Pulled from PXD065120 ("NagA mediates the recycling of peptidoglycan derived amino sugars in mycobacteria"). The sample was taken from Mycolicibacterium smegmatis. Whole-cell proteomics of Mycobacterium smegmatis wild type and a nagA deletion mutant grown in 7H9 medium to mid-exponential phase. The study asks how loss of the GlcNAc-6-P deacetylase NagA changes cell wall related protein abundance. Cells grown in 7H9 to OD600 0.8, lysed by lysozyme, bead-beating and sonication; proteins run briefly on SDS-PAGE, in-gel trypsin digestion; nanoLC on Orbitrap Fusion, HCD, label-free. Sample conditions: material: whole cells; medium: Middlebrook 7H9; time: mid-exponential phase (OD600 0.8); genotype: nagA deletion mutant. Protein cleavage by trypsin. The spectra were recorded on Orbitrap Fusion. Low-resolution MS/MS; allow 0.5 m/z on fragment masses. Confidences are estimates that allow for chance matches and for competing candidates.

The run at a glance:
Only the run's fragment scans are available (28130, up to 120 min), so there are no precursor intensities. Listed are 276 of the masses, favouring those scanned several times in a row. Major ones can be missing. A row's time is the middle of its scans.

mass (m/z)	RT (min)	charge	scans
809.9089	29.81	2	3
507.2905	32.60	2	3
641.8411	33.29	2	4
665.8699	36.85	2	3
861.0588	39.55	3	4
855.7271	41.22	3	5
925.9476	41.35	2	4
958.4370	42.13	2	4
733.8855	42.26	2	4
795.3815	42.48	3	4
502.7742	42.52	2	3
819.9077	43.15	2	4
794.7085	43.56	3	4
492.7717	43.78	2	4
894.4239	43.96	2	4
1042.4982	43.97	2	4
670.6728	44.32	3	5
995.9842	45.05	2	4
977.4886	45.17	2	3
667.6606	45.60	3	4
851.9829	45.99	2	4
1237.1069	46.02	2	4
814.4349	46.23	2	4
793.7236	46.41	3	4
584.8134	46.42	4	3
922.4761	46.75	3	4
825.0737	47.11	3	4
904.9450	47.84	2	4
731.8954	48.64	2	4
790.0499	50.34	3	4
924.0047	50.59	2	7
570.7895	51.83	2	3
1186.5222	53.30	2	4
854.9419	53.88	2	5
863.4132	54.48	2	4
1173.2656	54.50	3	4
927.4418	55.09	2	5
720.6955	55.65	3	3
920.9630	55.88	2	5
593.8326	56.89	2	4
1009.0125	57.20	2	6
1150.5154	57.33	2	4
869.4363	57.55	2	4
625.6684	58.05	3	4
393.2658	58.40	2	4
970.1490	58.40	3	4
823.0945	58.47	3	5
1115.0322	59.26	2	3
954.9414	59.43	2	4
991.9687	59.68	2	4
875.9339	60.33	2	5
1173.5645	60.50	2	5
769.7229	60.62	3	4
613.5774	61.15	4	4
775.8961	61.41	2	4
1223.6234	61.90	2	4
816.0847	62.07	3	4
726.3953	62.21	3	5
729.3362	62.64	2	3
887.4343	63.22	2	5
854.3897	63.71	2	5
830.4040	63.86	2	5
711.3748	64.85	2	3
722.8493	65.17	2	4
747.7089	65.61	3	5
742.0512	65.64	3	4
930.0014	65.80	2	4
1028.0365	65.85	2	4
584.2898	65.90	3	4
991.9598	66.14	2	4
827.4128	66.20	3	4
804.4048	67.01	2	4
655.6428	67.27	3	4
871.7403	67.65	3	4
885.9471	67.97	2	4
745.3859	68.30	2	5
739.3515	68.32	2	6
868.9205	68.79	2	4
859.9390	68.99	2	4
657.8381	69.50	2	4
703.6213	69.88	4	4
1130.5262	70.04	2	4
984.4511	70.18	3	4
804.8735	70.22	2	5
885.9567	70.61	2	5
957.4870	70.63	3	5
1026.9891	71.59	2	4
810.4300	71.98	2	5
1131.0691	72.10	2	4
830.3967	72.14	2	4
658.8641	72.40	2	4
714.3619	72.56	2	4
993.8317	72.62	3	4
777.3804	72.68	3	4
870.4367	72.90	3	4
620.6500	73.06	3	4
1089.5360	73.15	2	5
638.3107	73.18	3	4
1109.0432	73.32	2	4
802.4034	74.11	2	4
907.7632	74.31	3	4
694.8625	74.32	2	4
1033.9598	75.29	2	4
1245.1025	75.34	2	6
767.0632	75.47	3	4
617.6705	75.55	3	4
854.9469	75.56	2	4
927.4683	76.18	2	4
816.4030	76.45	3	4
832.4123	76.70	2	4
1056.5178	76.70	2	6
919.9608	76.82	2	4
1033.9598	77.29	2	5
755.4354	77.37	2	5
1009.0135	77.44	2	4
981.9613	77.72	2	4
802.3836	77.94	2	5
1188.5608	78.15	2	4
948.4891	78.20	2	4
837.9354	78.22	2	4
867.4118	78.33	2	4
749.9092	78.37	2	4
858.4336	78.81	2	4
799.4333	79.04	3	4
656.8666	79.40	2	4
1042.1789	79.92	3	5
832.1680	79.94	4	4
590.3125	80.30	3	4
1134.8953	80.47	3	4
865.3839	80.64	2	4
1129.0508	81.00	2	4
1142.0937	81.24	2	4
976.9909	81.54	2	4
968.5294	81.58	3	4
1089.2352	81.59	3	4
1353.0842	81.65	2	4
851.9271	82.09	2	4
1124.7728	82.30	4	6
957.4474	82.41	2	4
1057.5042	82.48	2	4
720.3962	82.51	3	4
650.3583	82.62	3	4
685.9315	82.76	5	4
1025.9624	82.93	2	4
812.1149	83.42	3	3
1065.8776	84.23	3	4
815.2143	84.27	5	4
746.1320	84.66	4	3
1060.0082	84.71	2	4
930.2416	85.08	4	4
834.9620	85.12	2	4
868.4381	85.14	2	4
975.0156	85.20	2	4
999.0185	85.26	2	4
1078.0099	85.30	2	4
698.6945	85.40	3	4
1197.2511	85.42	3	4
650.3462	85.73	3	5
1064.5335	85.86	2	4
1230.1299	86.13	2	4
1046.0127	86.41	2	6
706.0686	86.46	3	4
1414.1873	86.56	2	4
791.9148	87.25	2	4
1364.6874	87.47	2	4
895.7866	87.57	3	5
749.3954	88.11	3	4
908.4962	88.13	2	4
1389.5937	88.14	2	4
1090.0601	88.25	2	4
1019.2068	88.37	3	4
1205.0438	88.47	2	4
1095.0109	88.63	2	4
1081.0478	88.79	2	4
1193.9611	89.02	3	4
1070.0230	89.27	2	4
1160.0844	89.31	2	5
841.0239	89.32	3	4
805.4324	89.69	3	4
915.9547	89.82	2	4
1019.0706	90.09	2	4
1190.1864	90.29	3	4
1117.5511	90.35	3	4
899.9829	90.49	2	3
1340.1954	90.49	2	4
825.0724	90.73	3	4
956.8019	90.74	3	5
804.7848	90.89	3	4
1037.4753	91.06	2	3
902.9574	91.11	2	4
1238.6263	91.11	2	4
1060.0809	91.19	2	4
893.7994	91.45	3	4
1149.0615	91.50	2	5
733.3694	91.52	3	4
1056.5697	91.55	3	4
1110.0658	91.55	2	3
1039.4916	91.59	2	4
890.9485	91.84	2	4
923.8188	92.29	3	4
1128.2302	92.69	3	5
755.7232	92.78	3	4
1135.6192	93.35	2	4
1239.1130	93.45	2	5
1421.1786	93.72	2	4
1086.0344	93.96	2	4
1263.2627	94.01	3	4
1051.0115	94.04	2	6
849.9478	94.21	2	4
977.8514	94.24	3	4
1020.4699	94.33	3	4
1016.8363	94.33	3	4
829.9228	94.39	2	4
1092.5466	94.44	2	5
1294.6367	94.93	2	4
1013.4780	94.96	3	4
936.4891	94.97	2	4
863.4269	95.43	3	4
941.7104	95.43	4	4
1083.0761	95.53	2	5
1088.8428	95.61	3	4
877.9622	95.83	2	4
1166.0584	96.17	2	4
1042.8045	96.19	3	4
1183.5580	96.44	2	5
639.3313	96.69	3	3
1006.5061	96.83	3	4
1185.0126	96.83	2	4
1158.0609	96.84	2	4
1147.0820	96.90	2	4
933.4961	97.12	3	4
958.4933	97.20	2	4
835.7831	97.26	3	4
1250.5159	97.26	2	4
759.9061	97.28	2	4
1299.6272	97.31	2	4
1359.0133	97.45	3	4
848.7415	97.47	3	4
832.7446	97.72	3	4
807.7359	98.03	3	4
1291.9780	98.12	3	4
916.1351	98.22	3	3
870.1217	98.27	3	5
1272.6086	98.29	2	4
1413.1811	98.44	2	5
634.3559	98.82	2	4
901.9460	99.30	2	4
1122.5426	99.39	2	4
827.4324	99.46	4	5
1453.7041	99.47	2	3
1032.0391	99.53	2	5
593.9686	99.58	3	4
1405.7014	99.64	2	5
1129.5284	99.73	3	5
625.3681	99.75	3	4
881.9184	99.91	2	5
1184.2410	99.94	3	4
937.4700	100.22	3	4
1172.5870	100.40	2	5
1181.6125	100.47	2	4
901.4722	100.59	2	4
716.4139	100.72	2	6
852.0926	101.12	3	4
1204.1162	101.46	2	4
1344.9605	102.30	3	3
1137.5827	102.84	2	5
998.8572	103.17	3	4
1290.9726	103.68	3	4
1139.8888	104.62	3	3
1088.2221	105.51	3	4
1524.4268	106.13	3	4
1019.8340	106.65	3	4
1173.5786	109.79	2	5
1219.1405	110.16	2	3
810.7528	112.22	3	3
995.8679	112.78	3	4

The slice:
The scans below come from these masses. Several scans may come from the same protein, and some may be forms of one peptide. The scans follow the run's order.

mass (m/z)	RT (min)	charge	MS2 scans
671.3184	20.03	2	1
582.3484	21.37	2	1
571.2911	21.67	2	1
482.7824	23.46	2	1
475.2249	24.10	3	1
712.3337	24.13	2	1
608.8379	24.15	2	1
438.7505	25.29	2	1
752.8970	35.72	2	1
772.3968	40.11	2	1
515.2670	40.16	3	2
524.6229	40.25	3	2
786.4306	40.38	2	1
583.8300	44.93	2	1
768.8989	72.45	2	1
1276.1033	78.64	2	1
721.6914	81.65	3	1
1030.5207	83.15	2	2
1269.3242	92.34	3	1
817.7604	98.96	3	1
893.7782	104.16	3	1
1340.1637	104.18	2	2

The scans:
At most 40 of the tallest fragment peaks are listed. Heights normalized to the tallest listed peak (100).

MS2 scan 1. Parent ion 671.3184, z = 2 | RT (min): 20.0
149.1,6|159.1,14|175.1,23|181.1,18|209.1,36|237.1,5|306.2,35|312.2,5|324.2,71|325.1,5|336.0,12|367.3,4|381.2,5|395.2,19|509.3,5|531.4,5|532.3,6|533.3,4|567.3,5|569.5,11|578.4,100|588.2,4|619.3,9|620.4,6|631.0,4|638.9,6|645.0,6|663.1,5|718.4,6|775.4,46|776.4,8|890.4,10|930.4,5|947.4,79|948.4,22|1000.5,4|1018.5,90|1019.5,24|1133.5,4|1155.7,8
Suggested sequence: SVHAGDGVSYGHR [0.99]
Source protein: Alanine racemase (alr, A0QSR6)
Peak annotations: [(175.1, "y1 +R"), (312.2, "y2 +H"), (532.3, "y4 +YG"), (619.3, "y5 +S"), (718.4, "y6 +V"), (775.4, "y7 +G"), (890.4, "y8 +D"), (947.4, "y9 +G"), (1018.5, "y10 +A"), (1155.7, "y11 +H"), (578.4, "y11++"), (324.2, "b3 +SVH"), (395.2, "b4 +A"), (567.3, "b6 +GD"), (930.4, "y9-NH3"), (1000.5, "y10-H2O"), (569.5, "y11-H2O++"), (306.2, "b3-H2O"), (159.1, "a2"), (367.3, "a4"), (776.4, "y7 isotope"), (948.4, "y9 isotope"), (1019.5, "y10 isotope")]

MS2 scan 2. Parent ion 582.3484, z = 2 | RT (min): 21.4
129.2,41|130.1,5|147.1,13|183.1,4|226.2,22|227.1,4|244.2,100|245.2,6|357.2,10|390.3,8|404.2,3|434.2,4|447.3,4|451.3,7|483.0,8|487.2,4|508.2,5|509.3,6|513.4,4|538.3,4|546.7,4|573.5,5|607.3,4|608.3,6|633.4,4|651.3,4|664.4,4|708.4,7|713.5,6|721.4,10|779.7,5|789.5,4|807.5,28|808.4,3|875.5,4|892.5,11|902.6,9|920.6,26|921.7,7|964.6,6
Suggested sequence: AKGGHTVGVIPK [0.99]
Source protein: Cytokinin riboside 5'-monophosphate phosphoribohydrolase (MSMEG_5087, A0R2E9)
Peak annotations: [(147.1, "y1 +K"), (244.2, "y2 +P"), (357.2, "y3 +I"), (513.4, "y5 +GV"), (713.5, "y7 +TV"), (964.6, "y10 +GGH"), (483.0, "y10++"), (451.3, "b5"), (651.3, "b7 +TV"), (708.4, "b8 +G"), (807.5, "b9 +V"), (920.6, "b10 +I"), (129.2, "y1-H2O"), (226.2, "y2-H2O"), (183.1, "b2-NH3"), (434.2, "b5-NH3"), (633.4, "b7-H2O"), (789.5, "b9-H2O"), (902.6, "b10-H2O"), (892.5, "a10"), (573.5, "prec-H2O++"), (808.4, "b9 isotope"), (921.7, "b10 isotope")]

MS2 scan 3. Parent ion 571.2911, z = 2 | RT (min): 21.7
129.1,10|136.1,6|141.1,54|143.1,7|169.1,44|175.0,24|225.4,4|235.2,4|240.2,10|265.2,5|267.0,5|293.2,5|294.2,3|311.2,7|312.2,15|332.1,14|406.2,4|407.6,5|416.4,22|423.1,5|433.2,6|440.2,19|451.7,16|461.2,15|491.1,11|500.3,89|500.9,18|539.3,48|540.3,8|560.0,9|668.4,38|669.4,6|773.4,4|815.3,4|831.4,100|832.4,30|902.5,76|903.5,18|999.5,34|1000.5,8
Suggested sequence: AAPAYEVQHR [0.99]
Source protein: Transmembrane protein (MSMEG_2753, A0QVZ6)
Peak annotations: [(175.0, "y1 +R"), (312.2, "y2 +H"), (440.2, "y3 +Q"), (539.3, "y4 +V"), (668.4, "y5 +E"), (831.4, "y6 +Y"), (416.4, "y6++"), (902.5, "y7 +A"), (451.7, "y7++"), (999.5, "y8 +P"), (500.3, "y8++"), (143.1, "b2 +AA"), (240.2, "b3 +P"), (311.2, "b4 +A"), (423.1, "y3-NH3"), (293.2, "b4-H2O"), (136.1, "imm(Y)"), (540.3, "y4 isotope"), (669.4, "y5 isotope"), (832.4, "y6 isotope"), (903.5, "y7 isotope"), (1000.5, "y8 isotope")]

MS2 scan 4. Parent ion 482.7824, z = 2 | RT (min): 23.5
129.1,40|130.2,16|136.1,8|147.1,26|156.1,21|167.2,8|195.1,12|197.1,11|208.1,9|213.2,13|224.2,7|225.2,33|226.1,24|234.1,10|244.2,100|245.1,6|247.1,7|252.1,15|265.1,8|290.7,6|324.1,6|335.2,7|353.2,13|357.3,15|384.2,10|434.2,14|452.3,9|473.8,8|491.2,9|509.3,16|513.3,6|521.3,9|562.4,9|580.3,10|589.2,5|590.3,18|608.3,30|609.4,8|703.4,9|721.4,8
Against scan 2, the neutral mass is about 199.13 Da lighter. Recurring here: scan 2's y1, y2, y3 and y5. Shifted by that mass: that scan's b5 to 252.1 (b3 here), b7 to 452.3 (b5 here), b8 to 509.3 (b6 here), b9 to 608.3 (b7 here), b10 to 721.4 (b8 here).
Suggested sequence: GGHTVGVIPK [0.99]
Source protein: Cytokinin riboside 5'-monophosphate phosphoribohydrolase (MSMEG_5087, A0R2E9)
Peak annotations: [(147.1, "y1 +K"), (244.2, "y2 +P"), (357.3, "y3 +I"), (513.3, "y5 +GV"), (252.1, "b3 +GGH"), (353.2, "b4 +T"), (452.3, "b5 +V"), (509.3, "b6 +G"), (608.3, "b7 +V"), (721.4, "b8 +I"), (129.1, "y1-H2O"), (234.1, "b3-H2O"), (335.2, "b4-H2O"), (434.2, "b5-H2O"), (491.2, "b6-H2O"), (590.3, "b7-H2O"), (703.4, "b8-H2O"), (224.2, "a3"), (580.3, "a7"), (473.8, "prec-H2O++"), (609.4, "b7 isotope")]

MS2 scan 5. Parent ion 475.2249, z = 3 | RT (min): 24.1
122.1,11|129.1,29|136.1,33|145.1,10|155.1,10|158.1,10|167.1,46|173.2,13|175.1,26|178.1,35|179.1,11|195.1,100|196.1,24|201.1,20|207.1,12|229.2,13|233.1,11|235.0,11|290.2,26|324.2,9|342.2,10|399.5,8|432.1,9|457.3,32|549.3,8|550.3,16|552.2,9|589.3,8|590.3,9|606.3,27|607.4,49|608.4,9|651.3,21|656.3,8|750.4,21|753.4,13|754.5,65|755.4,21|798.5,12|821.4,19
Suggested sequence: VEAYYAASHEGAR [0.99]
Source protein: Glycerol-3-phosphate dehydrogenase (MSMEG_6761, A0R730)
Peak annotations: [(175.1, "y1 +R"), (432.1, "y4 +EGA"), (656.3, "y6 +SH"), (798.5, "y8 +AA"), (229.2, "b2 +VE"), (158.1, "y1-NH3"), (589.3, "y11-H2O++"), (750.4, "b7-H2O"), (201.1, "a2"), (399.5, "y11+++ or y8++"), (136.1, "imm(Y)")]

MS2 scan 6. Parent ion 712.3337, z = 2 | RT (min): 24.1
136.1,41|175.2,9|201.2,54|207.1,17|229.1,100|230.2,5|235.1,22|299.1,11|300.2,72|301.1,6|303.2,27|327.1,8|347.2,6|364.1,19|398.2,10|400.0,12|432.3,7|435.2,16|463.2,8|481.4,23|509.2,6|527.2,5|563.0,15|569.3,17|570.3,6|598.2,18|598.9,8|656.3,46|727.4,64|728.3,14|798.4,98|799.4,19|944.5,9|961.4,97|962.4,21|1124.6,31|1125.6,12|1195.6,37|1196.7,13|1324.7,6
The same neutral mass as scan 5, in a different charge state and at about the same time. The peaks in common include scan 5's b2, y1, y4, y6 and y8.
Suggested sequence: VEAYYAASHEGAR [0.99]
Source protein: Glycerol-3-phosphate dehydrogenase (MSMEG_6761, A0R730)
Peak annotations: [(175.2, "y1 +R"), (303.2, "y3 +GA"), (432.3, "y4 +E"), (569.3, "y5 +H"), (656.3, "y6 +S"), (727.4, "y7 +A"), (364.1, "y7++"), (798.4, "y8 +A"), (400.0, "y8++"), (961.4, "y9 +Y"), (481.4, "y9++"), (1124.6, "y10 +Y"), (563.0, "y10++"), (1195.6, "y11 +A"), (1324.7, "y12 +E"), (229.1, "b2 +VE"), (300.2, "b3 +A"), (463.2, "b4 +Y"), (944.5, "y9-NH3"), (201.2, "a2"), (435.2, "a4"), (598.2, "a5 or y11++"), (136.1, "imm(Y)"), (570.3, "y5 isotope"), (728.3, "y7 isotope"), (799.4, "y8 isotope"), (962.4, "y9 isotope"), (1125.6, "y10 isotope"), (1196.7, "y11 isotope")]

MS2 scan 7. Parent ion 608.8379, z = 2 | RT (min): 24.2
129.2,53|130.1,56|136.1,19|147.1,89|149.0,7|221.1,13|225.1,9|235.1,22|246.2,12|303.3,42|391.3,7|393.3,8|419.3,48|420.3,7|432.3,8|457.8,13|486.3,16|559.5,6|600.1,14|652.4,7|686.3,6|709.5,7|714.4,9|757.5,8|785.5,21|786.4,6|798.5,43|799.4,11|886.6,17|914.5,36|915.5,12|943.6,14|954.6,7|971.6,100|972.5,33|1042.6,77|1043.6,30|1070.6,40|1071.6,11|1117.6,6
Suggested sequence: VYRPPTAEGVK [0.99]
Source protein: Lipase LipH (MSMEI_2983, I7G175)
Peak annotations: [(147.1, "y1 +K"), (246.2, "y2 +V"), (303.3, "y3 +G"), (432.3, "y4 +E"), (798.5, "y8"), (1117.6, "y10 +YR"), (559.5, "y10++"), (419.3, "b3 +VYR"), (714.4, "b6 +PPT"), (785.5, "b7 +A"), (393.3, "b7++"), (914.5, "b8 +E"), (457.8, "b8++"), (971.6, "b9 +G"), (1070.6, "b10 +V"), (129.2, "y1-H2O"), (130.1, "y1-NH3"), (235.1, "a2"), (391.3, "a3"), (686.3, "a6"), (757.5, "a7"), (886.6, "a8"), (943.6, "a9"), (486.3, "y5-NH3 or b9++"), (600.1, "prec-H2O++"), (136.1, "imm(Y)"), (420.3, "b3 isotope"), (786.4, "b7 isotope"), (799.4, "y8 isotope"), (915.5, "b8 isotope"), (972.5, "b9 isotope"), (1071.6, "b10 isotope")]

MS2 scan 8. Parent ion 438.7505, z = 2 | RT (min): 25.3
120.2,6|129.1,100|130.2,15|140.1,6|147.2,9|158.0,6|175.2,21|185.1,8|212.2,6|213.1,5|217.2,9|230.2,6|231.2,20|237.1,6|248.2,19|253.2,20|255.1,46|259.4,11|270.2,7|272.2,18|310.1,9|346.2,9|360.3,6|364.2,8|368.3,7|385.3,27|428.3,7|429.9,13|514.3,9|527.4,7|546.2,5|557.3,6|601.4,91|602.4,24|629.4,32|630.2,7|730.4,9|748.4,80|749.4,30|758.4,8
Suggested sequence: KFSELPR [0.99]
Source protein: Lipase LipH (MSMEI_2983, I7G175)
Peak annotations: [(175.2, "y1 +R"), (272.2, "y2 +P"), (385.3, "y3 +L"), (514.3, "y4 +E"), (601.4, "y5 +S"), (748.4, "y6 +F"), (368.3, "y3-NH3"), (730.4, "y6-H2O"), (346.2, "b3-NH3"), (248.2, "a2"), (429.9, "prec-H2O++"), (120.2, "imm(F)"), (602.4, "y5 isotope"), (749.4, "y6 isotope")]

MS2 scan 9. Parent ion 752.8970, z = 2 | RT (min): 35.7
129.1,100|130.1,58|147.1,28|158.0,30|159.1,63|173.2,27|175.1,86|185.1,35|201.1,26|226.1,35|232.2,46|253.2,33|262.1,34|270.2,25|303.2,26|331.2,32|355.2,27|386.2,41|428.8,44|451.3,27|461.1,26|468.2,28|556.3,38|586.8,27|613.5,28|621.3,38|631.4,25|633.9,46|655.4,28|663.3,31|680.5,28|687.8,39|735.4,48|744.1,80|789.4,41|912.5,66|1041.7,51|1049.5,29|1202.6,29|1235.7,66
Suggested sequence: LRGEFISAAQEAGR [0.99]
Source protein: Pup--protein ligase (pafA, A0QZ42)
Peak annotations: [(175.1, "y1 +R"), (232.2, "y2 +G"), (303.2, "y3 +A"), (631.4, "y6 +AQE"), (789.4, "y8 +SA"), (1049.5, "y10 +FI"), (1235.7, "y12 +GE"), (270.2, "b2 +LR"), (1202.6, "b11"), (158.0, "y1-NH3"), (253.2, "b2-NH3"), (744.1, "prec-H2O++")]

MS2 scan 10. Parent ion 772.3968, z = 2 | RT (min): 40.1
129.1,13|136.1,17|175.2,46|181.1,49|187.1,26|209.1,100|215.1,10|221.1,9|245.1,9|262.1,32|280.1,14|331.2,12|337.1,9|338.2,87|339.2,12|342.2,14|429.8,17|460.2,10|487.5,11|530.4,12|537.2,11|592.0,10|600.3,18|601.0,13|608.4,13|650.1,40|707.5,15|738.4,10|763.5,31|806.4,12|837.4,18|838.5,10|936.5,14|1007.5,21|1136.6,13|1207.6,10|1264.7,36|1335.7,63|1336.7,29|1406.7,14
Suggested sequence: HAAGAEAVVVSVDYR [0.99]
Source protein: Lipase LipH (MSMEI_2983, I7G175)
Peak annotations: [(175.2, "y1 +R"), (338.2, "y2 +Y"), (738.4, "y6"), (837.4, "y7 +V"), (936.5, "y8 +V"), (1007.5, "y9 +A"), (1136.6, "y10 +E"), (1207.6, "y11 +A"), (1264.7, "y12 +G"), (1335.7, "y13 +A"), (1406.7, "y14 +A"), (209.1, "b2 +HA"), (280.1, "b3 +A"), (337.1, "b4 +G"), (537.2, "b6 +AE"), (707.5, "b8 +AV"), (806.4, "b9 +V"), (262.1, "b3-H2O"), (181.1, "a2"), (763.5, "prec-H2O++"), (136.1, "imm(Y)"), (838.5, "y7 isotope"), (1336.7, "y13 isotope")]

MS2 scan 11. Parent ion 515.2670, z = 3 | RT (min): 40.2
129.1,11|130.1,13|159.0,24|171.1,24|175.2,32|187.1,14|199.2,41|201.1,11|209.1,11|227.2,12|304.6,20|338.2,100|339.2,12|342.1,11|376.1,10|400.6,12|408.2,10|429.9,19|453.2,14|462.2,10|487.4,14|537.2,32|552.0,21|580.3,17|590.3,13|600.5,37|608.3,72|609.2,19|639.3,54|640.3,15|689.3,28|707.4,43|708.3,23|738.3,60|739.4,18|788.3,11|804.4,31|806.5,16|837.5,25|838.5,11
The same neutral mass as scan 10, in a different charge state and at about the same time. Recurring here: scan 10's b2, b6, b8, b9, y1, y2, y6 and y7.
Suggested sequence: HAAGAEAVVVSVDYR [0.99]
Source protein: Lipase LipH (MSMEI_2983, I7G175)
Peak annotations: [(175.2, "y1 +R"), (338.2, "y2 +Y"), (453.2, "y3 +D"), (227.2, "y3++"), (639.3, "y5 +SV"), (738.3, "y6 +V"), (837.5, "y7 +V"), (209.1, "b2 +HA"), (408.2, "b5 +AGA"), (537.2, "b6 +E"), (608.3, "b7 +A"), (304.6, "b7++"), (707.4, "b8 +V"), (806.5, "b9 +V"), (590.3, "b7-H2O"), (609.2, "b7 isotope"), (640.3, "y5 isotope"), (708.3, "b8 isotope"), (739.4, "y6 isotope"), (838.5, "y7 isotope")]

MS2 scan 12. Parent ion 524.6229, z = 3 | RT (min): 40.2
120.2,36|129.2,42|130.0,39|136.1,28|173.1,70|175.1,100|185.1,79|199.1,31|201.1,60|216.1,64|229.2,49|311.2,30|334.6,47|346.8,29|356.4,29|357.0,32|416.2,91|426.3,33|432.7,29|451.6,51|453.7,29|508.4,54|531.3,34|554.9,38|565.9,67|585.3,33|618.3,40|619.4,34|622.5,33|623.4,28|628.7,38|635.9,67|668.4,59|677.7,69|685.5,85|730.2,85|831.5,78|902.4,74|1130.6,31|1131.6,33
Suggested sequence: ISQLDLAYHDIKR [0.99]
Source protein: Pup--protein ligase (pafA, A0QZ42)
Peak annotations: [(175.1, "y1 +R"), (531.3, "y4 +DIK"), (668.4, "y5 +H"), (831.5, "y6 +Y"), (902.4, "y7 +A"), (451.6, "y7++"), (508.4, "y8++ +L"), (1130.6, "y9 +D"), (565.9, "y9++"), (622.5, "y10++ +L"), (730.2, "y12++ +SQ"), (201.1, "b2 +IS"), (173.1, "a2"), (416.2, "y3 or y6++"), (136.1, "imm(Y)")]

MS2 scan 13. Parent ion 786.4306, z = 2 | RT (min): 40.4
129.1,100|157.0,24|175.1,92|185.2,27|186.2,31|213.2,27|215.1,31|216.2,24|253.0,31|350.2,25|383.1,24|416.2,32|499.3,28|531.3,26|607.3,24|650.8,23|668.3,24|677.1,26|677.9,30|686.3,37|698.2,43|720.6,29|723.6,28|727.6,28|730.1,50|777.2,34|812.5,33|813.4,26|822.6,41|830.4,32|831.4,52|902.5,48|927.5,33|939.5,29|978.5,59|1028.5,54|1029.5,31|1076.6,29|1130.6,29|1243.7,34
The same neutral mass as scan 12, at another charge and at about the same time. Shared peaks include that scan's y1, y4, y5, y6, y7, y9 and y12++.
Suggested sequence: ISQLDLAYHDIKR [0.99]
Source protein: Pup--protein ligase (pafA, A0QZ42)
Peak annotations: [(175.1, "y1 +R"), (531.3, "y4 +DIK"), (668.3, "y5 +H"), (831.4, "y6 +Y"), (902.5, "y7 +A"), (1130.6, "y9 +DL"), (1243.7, "y10 +L"), (686.3, "y11++ +Q"), (730.1, "y12++ +S"), (157.0, "y1-H2O"), (499.3, "y8-H2O++"), (416.2, "y3 or y6++"), (777.2, "prec-H2O++")]

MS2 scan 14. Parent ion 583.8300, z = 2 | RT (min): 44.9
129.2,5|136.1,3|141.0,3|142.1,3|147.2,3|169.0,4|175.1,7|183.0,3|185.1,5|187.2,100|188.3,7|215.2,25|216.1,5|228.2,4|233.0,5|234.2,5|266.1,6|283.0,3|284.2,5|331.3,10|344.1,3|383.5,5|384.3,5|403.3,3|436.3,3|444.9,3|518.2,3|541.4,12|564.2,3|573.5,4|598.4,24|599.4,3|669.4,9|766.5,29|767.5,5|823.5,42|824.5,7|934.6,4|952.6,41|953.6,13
Suggested sequence: TIEGPAGPIGVR [0.99]
Source protein: Lipase LipH (MSMEI_2983, I7G175)
Peak annotations: [(175.1, "y1 +R"), (331.3, "y3 +GV"), (541.4, "y5 +PI"), (598.4, "y6 +G"), (669.4, "y7 +A"), (766.5, "y8 +P"), (823.5, "y9 +G"), (952.6, "y10 +E"), (215.2, "b2 +TI"), (344.1, "b3 +E"), (934.6, "y10-H2O"), (187.2, "a2"), (599.4, "y6 isotope"), (767.5, "y8 isotope"), (824.5, "y9 isotope"), (953.6, "y10 isotope")]

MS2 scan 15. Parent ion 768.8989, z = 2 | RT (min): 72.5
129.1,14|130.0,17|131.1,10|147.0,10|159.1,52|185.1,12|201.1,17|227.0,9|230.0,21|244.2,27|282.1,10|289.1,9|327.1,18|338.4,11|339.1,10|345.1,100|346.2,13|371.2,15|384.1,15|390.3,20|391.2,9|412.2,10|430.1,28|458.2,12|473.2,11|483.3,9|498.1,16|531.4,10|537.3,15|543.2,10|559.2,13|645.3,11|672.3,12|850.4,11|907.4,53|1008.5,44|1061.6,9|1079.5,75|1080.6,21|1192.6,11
Suggested sequence: TGADIATGAELFTAAK [0.99]
Source protein: Beta-glucoside-specific EII permease (MSMEG_2117, A0QU87)
Peak annotations: [(147.0, "y1 +K"), (289.1, "y3 +AA"), (390.3, "y4 +T"), (537.3, "y5 +F"), (850.4, "y8 +AEL"), (907.4, "y9 +G"), (1008.5, "y10 +T"), (1079.5, "y11 +A"), (1192.6, "y12 +I"), (159.1, "b2 +TG"), (230.0, "b3 +A"), (345.1, "b4 +D"), (458.2, "b5 +I"), (129.1, "y1-H2O"), (130.0, "y1-NH3"), (201.1, "y2-NH3"), (1061.6, "y11-H2O"), (531.4, "y11-H2O++"), (645.3, "y13-H2O++"), (327.1, "b4-H2O"), (430.1, "a5"), (1080.6, "y11 isotope")]

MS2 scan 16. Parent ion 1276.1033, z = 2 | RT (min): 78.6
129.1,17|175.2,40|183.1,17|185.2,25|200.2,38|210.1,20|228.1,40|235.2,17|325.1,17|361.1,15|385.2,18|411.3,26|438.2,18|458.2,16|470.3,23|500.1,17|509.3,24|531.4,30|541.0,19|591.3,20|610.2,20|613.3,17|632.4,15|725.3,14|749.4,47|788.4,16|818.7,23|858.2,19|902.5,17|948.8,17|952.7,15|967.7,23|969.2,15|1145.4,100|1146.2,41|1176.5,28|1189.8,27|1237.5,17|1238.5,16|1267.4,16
Suggested sequence: QVINATGVWTDETQGMAGGQGQFR [0.60]
Source protein: Glycerol-3-phosphate dehydrogenase (MSMEG_6761, A0R730), if the peptide is right
Peak annotations: [(175.2, "y1 +R"), (749.4, "y7"), (1237.5, "y12"), (228.1, "b2 +QV"), (210.1, "b2-H2O"), (438.2, "b4-NH3"), (509.3, "b5-NH3"), (952.7, "b9-NH3"), (200.2, "a2"), (610.2, "b6-NH3 or y12-H2O++"), (1267.4, "prec-H2O++"), (1238.5, "y12 isotope")]

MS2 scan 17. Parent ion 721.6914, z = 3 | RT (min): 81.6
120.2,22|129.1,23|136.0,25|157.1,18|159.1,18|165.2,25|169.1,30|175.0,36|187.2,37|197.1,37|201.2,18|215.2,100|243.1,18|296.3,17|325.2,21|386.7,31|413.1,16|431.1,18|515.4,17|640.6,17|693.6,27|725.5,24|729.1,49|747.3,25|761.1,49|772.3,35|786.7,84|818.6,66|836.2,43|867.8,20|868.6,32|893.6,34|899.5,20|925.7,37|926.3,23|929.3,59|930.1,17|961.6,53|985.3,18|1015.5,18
Suggested sequence: ELADVDAAELIVTDTM(ox)RER [0.90]
Source protein: Cytokinin riboside 5'-monophosphate phosphoribohydrolase (MSMEG_5087, A0R2E9)
Peak annotations: [(175.0, "y1 +R"), (725.5, "y12++"), (761.1, "y13++ +A"), (818.6, "y14++ +D"), (867.8, "y15++ +V"), (925.7, "y16++ +D"), (243.1, "b2 +EL"), (157.1, "y1-H2O"), (296.3, "b3-H2O"), (215.2, "a2")]

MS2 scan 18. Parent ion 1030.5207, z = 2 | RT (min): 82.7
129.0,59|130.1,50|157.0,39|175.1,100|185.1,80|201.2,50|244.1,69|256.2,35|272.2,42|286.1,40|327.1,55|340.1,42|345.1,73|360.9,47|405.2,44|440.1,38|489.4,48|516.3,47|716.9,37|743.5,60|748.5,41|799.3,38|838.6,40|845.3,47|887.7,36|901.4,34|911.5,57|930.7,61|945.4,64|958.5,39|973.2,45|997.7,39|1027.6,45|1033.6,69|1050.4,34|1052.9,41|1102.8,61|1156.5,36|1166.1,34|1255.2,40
Suggested sequence: GWTLVSGGGNVSAMGAVAQAAR [0.90]
Source protein: Cytokinin riboside 5'-monophosphate phosphoribohydrolase (MSMEG_5087, A0R2E9)
Peak annotations: [(175.1, "y1 +R"), (516.3, "y5"), (743.5, "y8 +GAV"), (945.4, "y10 +AM"), (244.1, "b2 +GW"), (345.1, "b3 +T"), (157.0, "y1-H2O"), (327.1, "b3-H2O"), (901.4, "a10")]

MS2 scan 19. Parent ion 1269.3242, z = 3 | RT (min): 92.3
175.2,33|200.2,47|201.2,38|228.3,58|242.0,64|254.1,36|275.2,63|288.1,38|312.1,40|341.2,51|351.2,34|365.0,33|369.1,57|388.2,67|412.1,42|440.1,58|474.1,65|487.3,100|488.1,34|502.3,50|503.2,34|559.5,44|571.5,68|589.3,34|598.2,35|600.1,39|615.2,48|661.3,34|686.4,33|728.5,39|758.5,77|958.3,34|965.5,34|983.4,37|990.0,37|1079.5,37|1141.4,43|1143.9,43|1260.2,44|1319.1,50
Suggested sequence: AVALSEIPDPVFSAGMVGHGAAVDPPHEVVQAVAPVSGK [0.60]
Source protein: Beta-glucoside-specific EII permease (MSMEG_2117, A0QU87), if the peptide is right
Peak annotations: [(487.3, "y5"), (728.5, "y8 +AVA"), (365.0, "y8++"), (1079.5, "y33+++"), (242.0, "b3 +AVA"), (488.1, "y5 isotope")]

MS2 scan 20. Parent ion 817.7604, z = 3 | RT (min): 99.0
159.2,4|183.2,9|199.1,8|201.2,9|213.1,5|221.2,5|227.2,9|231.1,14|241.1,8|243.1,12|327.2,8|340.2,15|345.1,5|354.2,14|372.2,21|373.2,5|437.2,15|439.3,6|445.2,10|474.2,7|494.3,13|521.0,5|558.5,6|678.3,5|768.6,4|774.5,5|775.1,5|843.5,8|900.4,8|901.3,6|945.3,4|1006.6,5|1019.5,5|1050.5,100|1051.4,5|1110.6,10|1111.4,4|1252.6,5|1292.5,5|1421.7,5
Suggested sequence: WVADRDTTLGLLPIGYADGVYR [0.90]
Source protein: Alanine racemase (alr, A0QSR6)
Peak annotations: [(437.2, "y3 +VYR"), (494.3, "y4 +G"), (843.5, "y7 +YAD"), (900.4, "y8 +G"), (1110.6, "y10 +PI"), (372.2, "b6++"), (945.3, "b8 +TT"), (558.5, "b10++ +LG"), (1421.7, "b13-NH3"), (1111.4, "y10 isotope")]

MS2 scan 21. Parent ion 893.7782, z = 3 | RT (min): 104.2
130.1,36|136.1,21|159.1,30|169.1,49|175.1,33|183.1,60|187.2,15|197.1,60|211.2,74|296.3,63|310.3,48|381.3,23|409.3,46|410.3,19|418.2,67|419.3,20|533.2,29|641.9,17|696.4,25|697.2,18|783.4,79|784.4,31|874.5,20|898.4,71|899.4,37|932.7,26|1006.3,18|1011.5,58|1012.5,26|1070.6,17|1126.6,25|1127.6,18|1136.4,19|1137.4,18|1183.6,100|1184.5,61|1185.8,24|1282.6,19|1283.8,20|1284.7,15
Suggested sequence: LPVVLFFHGGGWSVGDLDSYDATAR [0.99]
Source protein: Lipase LipH (MSMEI_2983, I7G175)
Peak annotations: [(175.1, "y1 +R"), (418.2, "y4 +ATA"), (533.2, "y5 +D"), (696.4, "y6 +Y"), (783.4, "y7 +S"), (898.4, "y8 +D"), (1011.5, "y9 +L"), (1126.6, "y10 +D"), (1183.6, "y11 +G"), (1282.6, "y12 +V"), (641.9, "y12++"), (932.7, "y18++"), (1006.3, "y19++ +F"), (1136.4, "y21++ +LF"), (1283.8, "y24++ +PVV"), (211.2, "b2 +LP"), (310.3, "b3 +V"), (409.3, "b4 +V"), (1070.6, "y20-H2O++"), (183.1, "a2"), (381.3, "a4"), (136.1, "imm(Y)"), (159.1, "imm(W)"), (419.3, "y4 isotope"), (784.4, "y7 isotope"), (899.4, "y8 isotope"), (1012.5, "y9 isotope"), (1127.6, "y10 isotope"), (1184.5, "y11 isotope")]

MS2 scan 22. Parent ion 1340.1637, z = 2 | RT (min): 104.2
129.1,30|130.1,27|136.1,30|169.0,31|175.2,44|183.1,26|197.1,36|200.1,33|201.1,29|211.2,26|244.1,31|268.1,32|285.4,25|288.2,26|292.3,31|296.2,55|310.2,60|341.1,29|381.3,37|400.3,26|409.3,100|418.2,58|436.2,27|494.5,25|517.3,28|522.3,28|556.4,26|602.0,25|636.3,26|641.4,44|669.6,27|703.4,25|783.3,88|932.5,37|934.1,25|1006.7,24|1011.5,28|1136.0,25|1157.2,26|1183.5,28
The same neutral mass as scan 21, at another charge and at about the same time. Shared peaks include scan 21's b4, y1, y4, y7, y9, y11, y18++ and y21++.
Suggested sequence: LPVVLFFHGGGWSVGDLDSYDATAR [0.99]
Source protein: Lipase LipH (MSMEI_2983, I7G175)
Peak annotations: [(175.2, "y1 +R"), (418.2, "y4 +ATA"), (783.3, "y7 +SYD"), (1011.5, "y9 +LD"), (1183.5, "y11 +GD"), (932.5, "y18++"), (1136.0, "y21++ +LFF"), (211.2, "b2 +LP"), (310.2, "b3 +V"), (409.3, "b4 +V"), (522.3, "b5 +L"), (669.6, "b6 +F"), (400.3, "y4-H2O"), (183.1, "a2"), (381.3, "a4"), (494.5, "a5"), (641.4, "a6"), (136.1, "imm(Y)")]

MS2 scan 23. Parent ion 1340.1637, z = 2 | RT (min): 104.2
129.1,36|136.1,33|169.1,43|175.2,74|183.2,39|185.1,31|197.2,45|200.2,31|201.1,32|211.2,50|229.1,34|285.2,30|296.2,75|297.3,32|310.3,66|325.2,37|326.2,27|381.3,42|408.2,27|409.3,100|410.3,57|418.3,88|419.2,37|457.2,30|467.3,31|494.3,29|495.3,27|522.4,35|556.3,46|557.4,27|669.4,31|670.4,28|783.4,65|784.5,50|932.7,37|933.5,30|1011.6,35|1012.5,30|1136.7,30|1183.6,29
Same precursor as scan 22 and at about the same time. Shared peaks include that scan's b5, b6, y1, y4, y7, y9, y11 and y18++.
Suggested sequence: LPVVLFFHGGGWSVGDLDSYDATAR [0.90]
Source protein: Lipase LipH (MSMEI_2983, I7G175)
Peak annotations: [(175.2, "y1 +R"), (418.3, "y4 +ATA"), (783.4, "y7 +SYD"), (1011.6, "y9 +LD"), (1183.6, "y11 +GD"), (932.7, "y18++"), (211.2, "b2 +LP"), (310.3, "b3 +V"), (409.3, "b4 +V"), (522.4, "b5 +L"), (669.4, "b6 +F"), (183.2, "a2"), (381.3, "a4"), (494.3, "a5"), (136.1, "imm(Y)")]

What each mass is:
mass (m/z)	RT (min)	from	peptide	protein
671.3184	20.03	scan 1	SVHAGDGVSYGHR	alr
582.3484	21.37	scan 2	AKGGHTVGVIPK	Cytokinin riboside 5'-monophosphate phosphoribohydrolase (A0R2E9)
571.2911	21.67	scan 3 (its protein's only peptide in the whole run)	AAPAYEVQHR	Transmembrane protein (A0QVZ6) (rests on one peptide)
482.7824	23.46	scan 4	GGHTVGVIPK	Cytokinin riboside 5'-monophosphate phosphoribohydrolase (A0R2E9)
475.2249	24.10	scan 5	VEAYYAASHEGAR	Glycerol-3-phosphate dehydrogenase (A0R730)
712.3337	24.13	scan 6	VEAYYAASHEGAR	Glycerol-3-phosphate dehydrogenase (A0R730)
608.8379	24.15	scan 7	VYRPPTAEGVK	Lipase LipH (I7G175)
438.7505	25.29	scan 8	KFSELPR	Lipase LipH (I7G175)
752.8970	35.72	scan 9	LRGEFISAAQEAGR	pafA
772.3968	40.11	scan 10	HAAGAEAVVVSVDYR	Lipase LipH (I7G175)
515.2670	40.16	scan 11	HAAGAEAVVVSVDYR	Lipase LipH (I7G175)
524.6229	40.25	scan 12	ISQLDLAYHDIKR	pafA
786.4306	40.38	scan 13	ISQLDLAYHDIKR	pafA
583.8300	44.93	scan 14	TIEGPAGPIGVR	Lipase LipH (I7G175)
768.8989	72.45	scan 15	TGADIATGAELFTAAK	Beta-glucoside-specific EII permease (A0QU87)
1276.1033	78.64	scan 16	QVINATGVWTDETQGMAGGQGQFR (uncertain)	Glycerol-3-phosphate dehydrogenase (A0R730), if the peptide is right
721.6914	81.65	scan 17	ELADVDAAELIVTDTM(ox)RER	Cytokinin riboside 5'-monophosphate phosphoribohydrolase (A0R2E9)
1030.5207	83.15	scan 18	GWTLVSGGGNVSAMGAVAQAAR	Cytokinin riboside 5'-monophosphate phosphoribohydrolase (A0R2E9)
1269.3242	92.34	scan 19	AVALSEIPDPVFSAGMVGHGAAVDPPHEVVQAVAPVSGK (uncertain)	Beta-glucoside-specific EII permease (A0QU87), if the peptide is right
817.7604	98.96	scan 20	WVADRDTTLGLLPIGYADGVYR	alr
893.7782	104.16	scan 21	LPVVLFFHGGGWSVGDLDSYDATAR	Lipase LipH (I7G175)
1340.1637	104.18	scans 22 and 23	LPVVLFFHGGGWSVGDLDSYDATAR	Lipase LipH (I7G175)

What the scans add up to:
- Scans 1 and 20: 2 peptides of Alanine racemase (alr, A0QSR6). These scans cover residues 266-300 of its 389 residues.
- Scans 2, 4, 17 and 18: 4 peptides of Cytokinin riboside 5'-monophosphate phosphoribohydrolase (MSMEG_5087, A0R2E9). These scans cover residues 48-81 and 87-105 of its 194 residues.
- Scans 7, 8, 10, 11, 14, 21, 22 and 23: 5 peptides of Lipase LipH (MSMEI_2983, I7G175). These scans cover residues 37-43, 56-103 and 105-119 of its 315 residues.
- Scans 9, 12 and 13: 2 peptides of Pup--protein ligase (pafA, A0QZ42). These scans cover residues 350-362 and 400-413 of its 452 residues.